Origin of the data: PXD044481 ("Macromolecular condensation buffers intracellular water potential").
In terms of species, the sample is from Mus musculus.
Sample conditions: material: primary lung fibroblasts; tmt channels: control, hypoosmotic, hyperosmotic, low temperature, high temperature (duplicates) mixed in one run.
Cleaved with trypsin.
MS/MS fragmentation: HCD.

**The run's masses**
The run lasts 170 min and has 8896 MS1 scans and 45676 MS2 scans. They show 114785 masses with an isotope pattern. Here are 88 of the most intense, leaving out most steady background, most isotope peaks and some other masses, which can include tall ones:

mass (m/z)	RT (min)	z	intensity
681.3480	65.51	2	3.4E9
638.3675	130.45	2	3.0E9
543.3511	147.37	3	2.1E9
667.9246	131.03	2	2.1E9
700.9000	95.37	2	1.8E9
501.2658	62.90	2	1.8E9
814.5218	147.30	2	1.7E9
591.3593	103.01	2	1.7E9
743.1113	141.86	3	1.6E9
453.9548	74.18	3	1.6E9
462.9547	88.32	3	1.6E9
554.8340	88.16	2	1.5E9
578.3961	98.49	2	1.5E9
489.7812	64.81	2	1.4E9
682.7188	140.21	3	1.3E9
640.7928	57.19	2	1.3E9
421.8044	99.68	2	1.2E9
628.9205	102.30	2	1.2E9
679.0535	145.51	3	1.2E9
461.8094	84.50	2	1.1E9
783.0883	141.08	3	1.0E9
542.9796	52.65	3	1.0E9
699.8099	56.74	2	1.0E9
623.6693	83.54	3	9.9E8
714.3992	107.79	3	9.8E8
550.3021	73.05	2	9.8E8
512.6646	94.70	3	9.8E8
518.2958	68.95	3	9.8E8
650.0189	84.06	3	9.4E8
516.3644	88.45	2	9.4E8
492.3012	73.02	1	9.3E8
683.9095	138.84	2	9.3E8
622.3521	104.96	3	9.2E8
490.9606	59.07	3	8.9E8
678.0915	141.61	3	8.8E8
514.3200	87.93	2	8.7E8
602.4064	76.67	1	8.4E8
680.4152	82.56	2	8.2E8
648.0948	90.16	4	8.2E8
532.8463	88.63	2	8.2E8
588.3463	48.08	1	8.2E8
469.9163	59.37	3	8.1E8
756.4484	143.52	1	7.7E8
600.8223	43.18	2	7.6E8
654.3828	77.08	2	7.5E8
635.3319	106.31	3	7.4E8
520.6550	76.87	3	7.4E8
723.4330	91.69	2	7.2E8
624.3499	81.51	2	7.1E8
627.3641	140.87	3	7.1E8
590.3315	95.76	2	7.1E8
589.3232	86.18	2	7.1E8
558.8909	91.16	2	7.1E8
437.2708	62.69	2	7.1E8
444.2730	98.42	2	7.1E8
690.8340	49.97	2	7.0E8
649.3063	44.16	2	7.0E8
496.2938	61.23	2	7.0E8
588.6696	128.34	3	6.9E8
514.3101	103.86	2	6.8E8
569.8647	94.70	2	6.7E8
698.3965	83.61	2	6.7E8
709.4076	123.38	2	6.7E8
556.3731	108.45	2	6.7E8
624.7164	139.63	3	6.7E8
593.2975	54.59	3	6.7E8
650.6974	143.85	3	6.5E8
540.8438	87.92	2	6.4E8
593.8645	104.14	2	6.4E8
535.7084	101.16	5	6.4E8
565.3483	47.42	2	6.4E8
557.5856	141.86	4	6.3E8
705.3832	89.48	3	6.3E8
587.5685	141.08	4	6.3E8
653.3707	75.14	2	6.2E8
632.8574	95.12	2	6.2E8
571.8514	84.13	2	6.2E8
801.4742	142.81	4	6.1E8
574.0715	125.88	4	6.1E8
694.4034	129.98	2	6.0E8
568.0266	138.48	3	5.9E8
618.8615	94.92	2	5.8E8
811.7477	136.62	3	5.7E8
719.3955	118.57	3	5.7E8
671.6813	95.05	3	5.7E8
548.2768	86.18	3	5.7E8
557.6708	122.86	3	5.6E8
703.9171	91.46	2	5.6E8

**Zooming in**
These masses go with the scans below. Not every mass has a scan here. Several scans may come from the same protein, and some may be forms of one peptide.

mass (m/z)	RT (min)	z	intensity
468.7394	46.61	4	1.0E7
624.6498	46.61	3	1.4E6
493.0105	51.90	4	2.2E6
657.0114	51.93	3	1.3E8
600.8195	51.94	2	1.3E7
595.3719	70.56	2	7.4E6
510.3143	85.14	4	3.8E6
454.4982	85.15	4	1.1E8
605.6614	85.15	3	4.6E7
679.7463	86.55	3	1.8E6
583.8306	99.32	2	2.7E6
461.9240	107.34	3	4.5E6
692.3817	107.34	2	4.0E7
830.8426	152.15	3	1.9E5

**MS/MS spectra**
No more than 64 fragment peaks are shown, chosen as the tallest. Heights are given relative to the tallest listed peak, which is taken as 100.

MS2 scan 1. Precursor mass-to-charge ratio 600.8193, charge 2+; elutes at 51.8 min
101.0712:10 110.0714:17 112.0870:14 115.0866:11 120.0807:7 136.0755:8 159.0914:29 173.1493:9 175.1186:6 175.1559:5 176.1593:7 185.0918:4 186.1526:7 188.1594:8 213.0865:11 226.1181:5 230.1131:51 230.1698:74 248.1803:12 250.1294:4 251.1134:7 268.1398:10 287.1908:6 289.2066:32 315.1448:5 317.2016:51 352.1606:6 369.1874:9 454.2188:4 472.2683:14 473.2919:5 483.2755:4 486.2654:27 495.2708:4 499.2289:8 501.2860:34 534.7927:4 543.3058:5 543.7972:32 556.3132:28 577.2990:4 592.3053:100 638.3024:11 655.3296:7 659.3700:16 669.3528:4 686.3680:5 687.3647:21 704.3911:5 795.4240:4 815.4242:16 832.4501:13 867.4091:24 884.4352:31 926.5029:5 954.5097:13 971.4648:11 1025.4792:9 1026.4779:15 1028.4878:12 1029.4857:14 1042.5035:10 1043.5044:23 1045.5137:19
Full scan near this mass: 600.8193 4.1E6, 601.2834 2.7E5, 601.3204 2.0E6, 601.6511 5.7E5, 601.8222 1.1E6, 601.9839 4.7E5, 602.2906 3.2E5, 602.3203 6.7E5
Top candidate: (+229.16)-SPSWQRPN [99%]
Peak identities:
101.0712: immonium Q
112.0870: immonium R-NH3
159.0914: immonium W
185.0918: internal PS
213.0865: y2-NH3
230.1131: y2
230.1698: tag ion
289.2066: a1
315.1448: internal WQ
317.2016: b1
369.1874: y3-NH3
473.2919: a3
483.2755: b3-H2O
486.2654: b6^2+
499.2289: internal PSWQ
501.2860: b3
534.7927: b7^2+
592.3053: precursor-NH3^2+
655.3296: internal PSWQR
659.3700: a4
669.3528: b4-H2O
687.3647: b4
815.4242: b5
867.4091: y7-NH3
884.4352: y7

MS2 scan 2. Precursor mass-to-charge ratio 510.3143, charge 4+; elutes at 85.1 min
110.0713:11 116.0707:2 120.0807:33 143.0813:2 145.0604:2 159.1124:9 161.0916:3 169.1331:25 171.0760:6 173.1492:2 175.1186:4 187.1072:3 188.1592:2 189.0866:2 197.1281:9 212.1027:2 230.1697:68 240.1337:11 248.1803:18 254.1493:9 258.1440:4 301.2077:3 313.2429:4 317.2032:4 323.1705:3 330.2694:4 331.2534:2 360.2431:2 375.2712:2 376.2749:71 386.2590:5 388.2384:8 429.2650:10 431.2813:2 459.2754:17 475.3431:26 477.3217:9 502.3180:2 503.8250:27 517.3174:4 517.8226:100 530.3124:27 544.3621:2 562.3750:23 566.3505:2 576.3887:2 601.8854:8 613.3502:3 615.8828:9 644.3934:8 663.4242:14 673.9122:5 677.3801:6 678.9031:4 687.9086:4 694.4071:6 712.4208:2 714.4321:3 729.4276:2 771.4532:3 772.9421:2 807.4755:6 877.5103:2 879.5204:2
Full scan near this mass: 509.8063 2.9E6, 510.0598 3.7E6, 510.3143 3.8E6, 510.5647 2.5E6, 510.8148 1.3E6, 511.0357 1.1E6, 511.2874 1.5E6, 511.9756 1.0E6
Top candidate: (+229.16)-SAAAFK(+229.16)PVGSTSVK(+229.16) with an M+1 precursor [99%]
Peak identities:
120.0807: immonium F
143.0813: internal AA
145.0604: internal GS
159.1124: internal SV-CO
161.0916: internal ST-CO
169.1331: internal PV-CO
171.0760: internal ST-H2O
187.1072: internal SV
189.0866: internal ST
197.1281: internal PV
230.1697: tag ion
254.1493: internal PVG
317.2032: b1
360.2431: a2
376.2749: y1
388.2384: b2
431.2813: a3
459.2754: b3
475.3431: y2
502.3180: a4
517.8226: b6^2+
530.3124: b4
544.3621: y3-H2O
562.3750: y3
566.3505: b7^2+
615.8828: b8^2+
644.3934: b9^2+
663.4242: y4
677.3801: b5
678.9031: b10-H2O^2+
687.9086: b10^2+
729.4276: b11-H2O^2+
772.9421: b12-H2O^2+
807.4755: y6

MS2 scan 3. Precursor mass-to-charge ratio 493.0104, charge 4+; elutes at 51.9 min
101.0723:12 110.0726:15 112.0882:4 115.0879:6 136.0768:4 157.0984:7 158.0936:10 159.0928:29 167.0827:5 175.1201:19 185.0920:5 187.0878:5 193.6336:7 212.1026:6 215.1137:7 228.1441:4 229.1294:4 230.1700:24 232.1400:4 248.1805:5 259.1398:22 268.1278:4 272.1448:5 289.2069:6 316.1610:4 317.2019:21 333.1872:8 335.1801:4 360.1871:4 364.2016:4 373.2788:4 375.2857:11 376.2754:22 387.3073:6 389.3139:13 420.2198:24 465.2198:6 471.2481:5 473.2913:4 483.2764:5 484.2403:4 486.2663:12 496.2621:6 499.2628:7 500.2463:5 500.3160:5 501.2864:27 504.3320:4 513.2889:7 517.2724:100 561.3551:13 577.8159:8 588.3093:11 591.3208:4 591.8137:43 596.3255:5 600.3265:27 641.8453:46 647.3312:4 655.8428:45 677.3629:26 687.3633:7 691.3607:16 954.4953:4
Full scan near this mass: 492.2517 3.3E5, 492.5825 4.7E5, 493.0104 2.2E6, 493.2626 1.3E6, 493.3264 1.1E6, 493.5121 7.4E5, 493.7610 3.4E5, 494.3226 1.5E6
Against scan 1, the neutral mass is about 768.39 Da heavier. The peaks in common include that scan's b1, b3, b4 and b6^2+.
Top candidate: (+229.16)-SPSWQRPNQAAPSTGR [99%]
Peak identities:
101.0723: immonium Q
112.0882: immonium R-NH3
157.0984: internal PS-CO
158.0936: y1-NH3
159.0928: immonium W
167.0827: internal PS-H2O
175.1201: y1
185.0920: internal PS
212.1026: internal PN
215.1137: y2-NH3
230.1700: tag ion
232.1400: y2
259.1398: y5^2+
289.2069: a1
316.1610: y3-NH3
317.2019: b1
333.1872: y3
420.2198: y4
471.2481: internal WQR
473.2913: a3
483.2764: b3-H2O
486.2663: b6^2+
496.2621: internal QRPN
499.2628: y5-H2O
500.2463: y5-NH3
501.2864: b3
517.2724: y5
588.3093: y6
591.8137: b8^2+
647.3312: b9-NH3^2+
655.8428: b9^2+
687.3633: b4
691.3607: b10^2+
954.4953: b6-NH3

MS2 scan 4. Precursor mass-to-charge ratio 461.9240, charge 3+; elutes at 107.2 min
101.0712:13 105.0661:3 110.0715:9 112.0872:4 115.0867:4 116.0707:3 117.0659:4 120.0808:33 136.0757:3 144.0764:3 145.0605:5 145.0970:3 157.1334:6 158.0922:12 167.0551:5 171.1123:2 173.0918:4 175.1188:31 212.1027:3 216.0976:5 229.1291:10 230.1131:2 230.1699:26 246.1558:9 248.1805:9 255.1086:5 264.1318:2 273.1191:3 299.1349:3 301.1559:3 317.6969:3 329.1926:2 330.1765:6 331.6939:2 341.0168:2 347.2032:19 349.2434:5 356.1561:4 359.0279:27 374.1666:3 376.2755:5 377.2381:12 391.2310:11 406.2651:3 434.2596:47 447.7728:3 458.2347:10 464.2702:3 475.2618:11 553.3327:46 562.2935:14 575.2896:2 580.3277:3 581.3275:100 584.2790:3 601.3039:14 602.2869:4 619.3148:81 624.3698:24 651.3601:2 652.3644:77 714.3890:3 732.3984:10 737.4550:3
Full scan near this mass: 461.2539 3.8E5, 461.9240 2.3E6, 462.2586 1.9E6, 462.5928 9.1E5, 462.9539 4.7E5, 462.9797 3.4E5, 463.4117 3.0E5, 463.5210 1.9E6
Top candidate: (+229.16)-FGFAIGSQTAR [99%]
Peak identities:
101.0712: immonium Q
112.0872: immonium R-NH3
117.0659: internal GS-CO
120.0808: immonium F
145.0605: internal GS
145.0970: internal TA-CO
158.0922: y1-NH3
171.1123: internal IG
173.0918: internal TA
175.1188: y1
212.1027: internal QT-H2O
216.0976: internal SQ
229.1291: y2-NH3
230.1131: internal QT
230.1699: tag ion
246.1558: y2
255.1086: internal GSQ-H2O
273.1191: internal GSQ
301.1559: y6-H2O^2+
329.1926: y3-H2O
330.1765: y3-NH3
347.2032: y3
349.2434: a1
374.1666: internal GSQT
377.2381: b1
406.2651: a2
434.2596: b2
458.2347: y4-NH3
475.2618: y4
553.3327: a3
562.2935: y5
581.3275: b3
601.3039: y6-H2O
602.2869: y6-NH3
619.3148: y6
624.3698: a4
652.3644: b4
714.3890: y7-H2O
732.3984: y7

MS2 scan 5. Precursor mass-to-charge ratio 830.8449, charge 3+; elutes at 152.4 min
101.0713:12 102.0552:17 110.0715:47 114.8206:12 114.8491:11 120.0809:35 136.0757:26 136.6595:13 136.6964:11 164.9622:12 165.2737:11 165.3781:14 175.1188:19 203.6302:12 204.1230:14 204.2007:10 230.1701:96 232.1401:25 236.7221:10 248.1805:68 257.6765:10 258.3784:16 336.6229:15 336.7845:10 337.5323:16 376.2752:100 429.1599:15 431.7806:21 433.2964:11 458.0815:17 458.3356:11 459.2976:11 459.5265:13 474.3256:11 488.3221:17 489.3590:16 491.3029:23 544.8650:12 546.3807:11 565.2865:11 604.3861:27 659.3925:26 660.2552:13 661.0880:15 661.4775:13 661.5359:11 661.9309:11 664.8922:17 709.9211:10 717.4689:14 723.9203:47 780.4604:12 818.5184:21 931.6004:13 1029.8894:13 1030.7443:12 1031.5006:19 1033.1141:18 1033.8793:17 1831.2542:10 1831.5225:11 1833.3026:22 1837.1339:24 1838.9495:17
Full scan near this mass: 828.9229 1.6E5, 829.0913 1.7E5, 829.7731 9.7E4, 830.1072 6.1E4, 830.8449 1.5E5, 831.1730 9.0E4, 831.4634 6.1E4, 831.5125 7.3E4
Top candidate: (+229.16)-K(+229.16)FQILNDEIITILDK(+229.16) [99%]
Peak identities:
101.0713: immonium Q
102.0552: immonium E
120.0809: immonium F
230.1701: tag ion
376.2752: y1
431.7806: b3^2+
488.3221: b4^2+
491.3029: y2
544.8650: b5^2+
604.3861: y3
659.3925: b7^2+
717.4689: y4
723.9203: b8^2+
780.4604: b9^2+
818.5184: y5
931.6004: y6

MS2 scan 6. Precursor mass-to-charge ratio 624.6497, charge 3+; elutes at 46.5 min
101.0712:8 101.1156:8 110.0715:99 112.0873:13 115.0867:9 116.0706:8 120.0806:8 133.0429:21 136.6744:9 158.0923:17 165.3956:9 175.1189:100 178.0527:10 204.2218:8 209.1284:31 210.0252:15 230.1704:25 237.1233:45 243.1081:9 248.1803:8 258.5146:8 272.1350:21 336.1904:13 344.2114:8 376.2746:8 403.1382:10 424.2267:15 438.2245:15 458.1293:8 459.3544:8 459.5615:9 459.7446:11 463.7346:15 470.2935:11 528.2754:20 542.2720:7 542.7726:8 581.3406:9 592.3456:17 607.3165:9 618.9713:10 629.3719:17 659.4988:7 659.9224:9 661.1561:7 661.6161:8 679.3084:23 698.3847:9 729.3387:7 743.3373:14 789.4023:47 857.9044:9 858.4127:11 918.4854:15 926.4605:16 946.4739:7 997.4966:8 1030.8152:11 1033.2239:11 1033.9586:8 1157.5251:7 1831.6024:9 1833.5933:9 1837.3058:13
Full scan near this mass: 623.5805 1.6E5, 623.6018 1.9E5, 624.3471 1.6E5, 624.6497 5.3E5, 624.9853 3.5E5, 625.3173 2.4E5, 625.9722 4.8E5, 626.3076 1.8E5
Top candidate: (+229.16)-RTPMC(+57.02)AHC(+57.02)NQVIR [99%]
Peak identities:
101.0712: immonium Q
110.0715: immonium H
112.0873: immonium R-NH3
133.0429: immonium C(cam)
158.0923: y1-NH3
175.1189: y1
230.1704: tag ion
243.1081: internal NQ
403.1382: internal C(+57.02)NQ
438.2245: b5^2+
463.7346: y7^2+
470.2935: b2-NH3
542.2720: b7^2+
542.7726: b7^2+ iso1
618.9713: precursor-NH3^3+
629.3719: y5
679.3084: b9^2+
698.3847: b4-NH3
743.3373: b10^2+
789.4023: y6
858.4127: b5-NH3
918.4854: a6
926.4605: y7
946.4739: b6
997.4966: y8
1157.5251: y9

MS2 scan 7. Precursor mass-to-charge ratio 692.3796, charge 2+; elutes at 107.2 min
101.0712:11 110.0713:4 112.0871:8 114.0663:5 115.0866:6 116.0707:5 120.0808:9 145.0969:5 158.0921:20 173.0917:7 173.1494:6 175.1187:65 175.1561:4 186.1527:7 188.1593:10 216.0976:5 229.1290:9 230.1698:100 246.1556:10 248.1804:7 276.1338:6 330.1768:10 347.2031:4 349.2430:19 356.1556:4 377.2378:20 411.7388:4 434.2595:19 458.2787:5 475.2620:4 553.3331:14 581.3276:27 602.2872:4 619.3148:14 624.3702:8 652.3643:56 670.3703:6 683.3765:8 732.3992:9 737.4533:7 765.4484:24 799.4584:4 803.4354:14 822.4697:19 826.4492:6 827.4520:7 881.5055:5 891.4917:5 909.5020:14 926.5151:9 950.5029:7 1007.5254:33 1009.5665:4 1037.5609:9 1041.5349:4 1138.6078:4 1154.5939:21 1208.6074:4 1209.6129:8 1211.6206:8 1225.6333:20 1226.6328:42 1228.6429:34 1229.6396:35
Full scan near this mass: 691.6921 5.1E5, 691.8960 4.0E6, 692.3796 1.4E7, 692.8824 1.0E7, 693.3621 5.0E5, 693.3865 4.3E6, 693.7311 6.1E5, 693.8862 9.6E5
Same neutral mass as scan 4, in a different charge state and at about the same time. Shared peaks include that scan's b3, b4, y1, y2, y3, y4, y6 and y7.
Top candidate: (+229.16)-FGFAIGSQTAR [99%]
Peak identities:
101.0712: immonium Q
112.0871: immonium R-NH3
120.0808: immonium F
145.0969: internal TA-CO
158.0921: y1-NH3
173.0917: internal TA
175.1187: y1
216.0976: internal SQ
229.1290: y2-NH3
230.1698: tag ion
246.1556: y2
276.1338: internal GFA
330.1768: y3-NH3
347.2031: y3
349.2430: a1
377.2378: b1
434.2595: b2
475.2620: y4
553.3331: a3
581.3276: b3
602.2872: y6-NH3
619.3148: y6
624.3702: a4
652.3643: b4
683.3765: precursor-H2O^2+
732.3992: y7
737.4533: a5
765.4484: b5
803.4354: y8
822.4697: b6
881.5055: a7
891.4917: b7-H2O
909.5020: b7
950.5029: y9
1007.5254: y10
1009.5665: a8
1037.5609: b8
1138.6078: b9

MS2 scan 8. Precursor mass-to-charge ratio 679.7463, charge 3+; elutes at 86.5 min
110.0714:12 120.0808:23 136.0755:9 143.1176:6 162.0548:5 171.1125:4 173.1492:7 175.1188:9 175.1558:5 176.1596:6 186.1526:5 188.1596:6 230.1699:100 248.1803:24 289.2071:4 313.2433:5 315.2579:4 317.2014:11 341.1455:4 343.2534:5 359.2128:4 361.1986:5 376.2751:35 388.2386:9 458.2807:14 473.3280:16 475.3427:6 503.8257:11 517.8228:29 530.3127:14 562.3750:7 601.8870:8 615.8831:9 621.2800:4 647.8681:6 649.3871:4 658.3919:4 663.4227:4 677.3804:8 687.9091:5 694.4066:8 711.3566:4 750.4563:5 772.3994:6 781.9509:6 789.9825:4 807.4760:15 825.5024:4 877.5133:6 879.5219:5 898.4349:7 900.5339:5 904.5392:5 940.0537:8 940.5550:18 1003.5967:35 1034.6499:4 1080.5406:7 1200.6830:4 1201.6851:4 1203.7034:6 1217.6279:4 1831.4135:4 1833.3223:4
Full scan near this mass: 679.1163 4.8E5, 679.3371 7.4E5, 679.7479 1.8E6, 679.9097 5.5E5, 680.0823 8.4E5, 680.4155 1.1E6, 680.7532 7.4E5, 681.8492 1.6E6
Top candidate: (+229.16)-SAAAFK(+229.16)PVGSTSVK(+229.16) [99%]
Peak identities:
120.0808: immonium F
230.1699: tag ion
289.2071: a1
317.2014: b1
376.2751: y1
388.2386: b2
475.3427: y2
517.8228: b6^2+
530.3127: b4
562.3750: y3
615.8831: b8^2+
649.3871: a5
663.4227: y4
677.3804: b5
687.9091: b10^2+
750.4563: y5
781.9509: b12^2+
789.9825: y11^2+
807.4760: y6
825.5024: y12^2+
1003.5967: y8

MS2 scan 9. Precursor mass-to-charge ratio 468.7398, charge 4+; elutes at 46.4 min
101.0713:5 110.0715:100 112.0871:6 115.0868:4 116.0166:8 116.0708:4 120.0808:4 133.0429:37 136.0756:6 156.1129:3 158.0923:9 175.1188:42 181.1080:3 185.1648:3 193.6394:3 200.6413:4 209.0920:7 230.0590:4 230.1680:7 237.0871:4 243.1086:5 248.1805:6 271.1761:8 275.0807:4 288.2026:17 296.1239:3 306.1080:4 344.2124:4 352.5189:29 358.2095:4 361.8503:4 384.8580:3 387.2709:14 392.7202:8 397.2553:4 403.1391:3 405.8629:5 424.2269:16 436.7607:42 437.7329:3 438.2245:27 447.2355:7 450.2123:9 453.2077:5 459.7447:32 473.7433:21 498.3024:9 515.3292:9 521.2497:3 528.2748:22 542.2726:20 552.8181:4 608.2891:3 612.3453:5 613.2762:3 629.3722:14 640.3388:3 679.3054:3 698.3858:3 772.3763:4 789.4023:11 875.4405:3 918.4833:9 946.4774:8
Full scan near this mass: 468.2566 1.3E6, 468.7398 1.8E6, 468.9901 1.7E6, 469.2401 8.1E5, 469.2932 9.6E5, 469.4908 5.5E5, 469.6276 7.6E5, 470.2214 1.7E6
The same neutral mass as scan 6, at another charge and at about the same time. Recurring here: scan 6's b5^2+, b6, b7^2+, b9^2+, y1, y5 and y6.
Top candidate: (+229.16)-RTPMC(+57.02)AHC(+57.02)NQVIR [99%]
Peak identities:
101.0713: immonium Q
110.0715: immonium H
112.0871: immonium R-NH3
133.0429: immonium C(cam)
158.0923: y1-NH3
175.1188: y1
193.6394: b1^2+
230.1680: tag ion
243.1086: internal NQ
271.1761: y2-NH3
275.0807: internal C(+57.02)N
288.2026: y2
358.2095: b4^2+
361.8503: b7^3+
387.2709: y3
403.1391: internal C(+57.02)NQ
438.2245: b5^2+
453.2077: b9^3+
473.7433: b6^2+
498.3024: y4-NH3
515.3292: y4
542.2726: b7^2+
612.3453: y5-NH3
613.2762: b8-H2O^2+
629.3722: y5
679.3054: b9^2+
698.3858: b4-NH3
772.3763: y6-NH3
789.4023: y6
875.4405: b5
918.4833: a6
946.4774: b6

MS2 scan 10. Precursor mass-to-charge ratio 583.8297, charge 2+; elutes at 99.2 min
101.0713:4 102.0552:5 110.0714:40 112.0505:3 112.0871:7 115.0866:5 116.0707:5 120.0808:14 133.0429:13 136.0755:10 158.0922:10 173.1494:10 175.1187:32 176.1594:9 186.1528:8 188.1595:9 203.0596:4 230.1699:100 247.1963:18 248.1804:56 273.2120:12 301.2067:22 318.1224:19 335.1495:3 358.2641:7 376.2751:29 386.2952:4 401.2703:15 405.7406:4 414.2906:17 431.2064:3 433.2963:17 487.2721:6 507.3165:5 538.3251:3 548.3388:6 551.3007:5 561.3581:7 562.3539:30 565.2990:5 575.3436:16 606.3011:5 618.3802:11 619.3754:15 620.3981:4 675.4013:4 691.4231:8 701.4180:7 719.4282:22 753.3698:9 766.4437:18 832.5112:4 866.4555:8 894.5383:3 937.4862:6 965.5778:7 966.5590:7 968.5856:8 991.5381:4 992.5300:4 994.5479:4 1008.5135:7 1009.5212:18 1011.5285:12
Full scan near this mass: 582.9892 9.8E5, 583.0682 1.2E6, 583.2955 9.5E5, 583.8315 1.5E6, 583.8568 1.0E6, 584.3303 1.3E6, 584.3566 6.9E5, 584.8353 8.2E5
Top candidate: (+229.16)-ALFGTIC(+57.02)R [99%]
Peak identities:
112.0871: immonium R-NH3
120.0808: immonium F
133.0429: immonium C(cam)
158.0922: y1-NH3
175.1187: y1
230.1699: tag ion
273.2120: a1
301.2067: b1
318.1224: y2-NH3
335.1495: y2
386.2952: a2
414.2906: b2
431.2064: y3-NH3
561.3581: b3
606.3011: y5
618.3802: b4
701.4180: b5-H2O
719.4282: b5
753.3698: y6
832.5112: b6
866.4555: y7

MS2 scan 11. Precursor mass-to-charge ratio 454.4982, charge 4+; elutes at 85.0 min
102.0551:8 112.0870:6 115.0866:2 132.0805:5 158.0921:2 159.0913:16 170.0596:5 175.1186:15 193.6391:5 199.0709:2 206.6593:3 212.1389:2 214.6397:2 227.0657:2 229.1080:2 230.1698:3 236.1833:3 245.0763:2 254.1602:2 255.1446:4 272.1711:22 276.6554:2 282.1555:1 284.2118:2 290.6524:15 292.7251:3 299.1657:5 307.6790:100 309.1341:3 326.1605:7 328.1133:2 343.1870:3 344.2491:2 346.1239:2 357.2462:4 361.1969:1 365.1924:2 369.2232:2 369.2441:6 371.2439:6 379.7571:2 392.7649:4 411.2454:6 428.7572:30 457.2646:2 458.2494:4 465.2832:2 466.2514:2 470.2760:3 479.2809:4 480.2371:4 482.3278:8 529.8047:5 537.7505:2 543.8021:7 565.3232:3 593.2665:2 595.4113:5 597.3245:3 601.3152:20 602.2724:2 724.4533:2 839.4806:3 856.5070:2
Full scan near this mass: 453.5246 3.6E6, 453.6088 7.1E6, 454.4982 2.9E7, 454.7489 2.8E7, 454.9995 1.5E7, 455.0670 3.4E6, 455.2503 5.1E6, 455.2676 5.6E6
Top candidate: (+229.16)-RLIEDTEDWRPR [99%]
Peak identities:
102.0551: immonium E
112.0870: immonium R-NH3
158.0921: y1-NH3
159.0913: immonium W
175.1186: y1
193.6391: b1^2+
214.6397: y3^2+
227.0657: internal ED-H2O
230.1698: tag ion
245.0763: internal ED
254.1602: y2-H2O
255.1446: y2-NH3
272.1711: y2
299.1657: y4-NH3^2+
307.6790: y4^2+
328.1133: internal EDT-H2O
343.1870: internal WR
346.1239: internal EDT
365.1924: y5^2+
371.2439: b4^2+
411.2454: y3-NH3
428.7572: b5^2+
470.2760: b6-H2O^2+
479.2809: b6^2+
480.2371: y7^2+
482.3278: b2-NH3
537.7505: y8^2+
543.8021: b7^2+
593.2665: y9-H2O^2+
595.4113: b3-NH3
597.3245: y4-NH3
601.3152: b8^2+
602.2724: y9^2+
724.4533: b4-NH3
839.4806: b5-NH3
856.5070: b5

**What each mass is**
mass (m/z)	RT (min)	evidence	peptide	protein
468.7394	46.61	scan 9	(+229.16)-RTPMC(+57.02)AHC(+57.02)NQVIR	Pdlim5
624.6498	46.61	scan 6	(+229.16)-RTPMC(+57.02)AHC(+57.02)NQVIR	Pdlim5
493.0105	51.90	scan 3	(+229.16)-SPSWQRPNQAAPSTGR	Pdlim5
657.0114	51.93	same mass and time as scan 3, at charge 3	(+229.16)-SPSWQRPNQAAPSTGR	Pdlim5
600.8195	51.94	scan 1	(+229.16)-SPSWQRPN	Pdlim5
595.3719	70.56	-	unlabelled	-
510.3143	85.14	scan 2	(+229.16)-SAAAFK(+229.16)PVGSTSVK(+229.16) with an M+1 precursor	Pdlim5
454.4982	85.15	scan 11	(+229.16)-RLIEDTEDWRPR	Pdlim5
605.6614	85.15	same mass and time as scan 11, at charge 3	(+229.16)-RLIEDTEDWRPR	Pdlim5
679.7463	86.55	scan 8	(+229.16)-SAAAFK(+229.16)PVGSTSVK(+229.16)	Pdlim5
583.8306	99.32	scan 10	(+229.16)-ALFGTIC(+57.02)R	Pdlim5
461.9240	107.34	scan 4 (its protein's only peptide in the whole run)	(+229.16)-FGFAIGSQTAR	Pcnp (rests on one peptide)
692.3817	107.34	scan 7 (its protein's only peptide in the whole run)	(+229.16)-FGFAIGSQTAR	Pcnp (rests on one peptide)
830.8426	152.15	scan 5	(+229.16)-K(+229.16)FQILNDEIITILDK(+229.16)	Cyfip1

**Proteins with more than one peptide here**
- Scans 1, 2, 3, 6, 8, 9, 10 and 11: 6 peptides of PDZ and LIM domain protein 5 (Pdlim5, Q8CI51). These scans cover residues 263-274, 345-374, 411-423 and 527-534 of its 591 residues.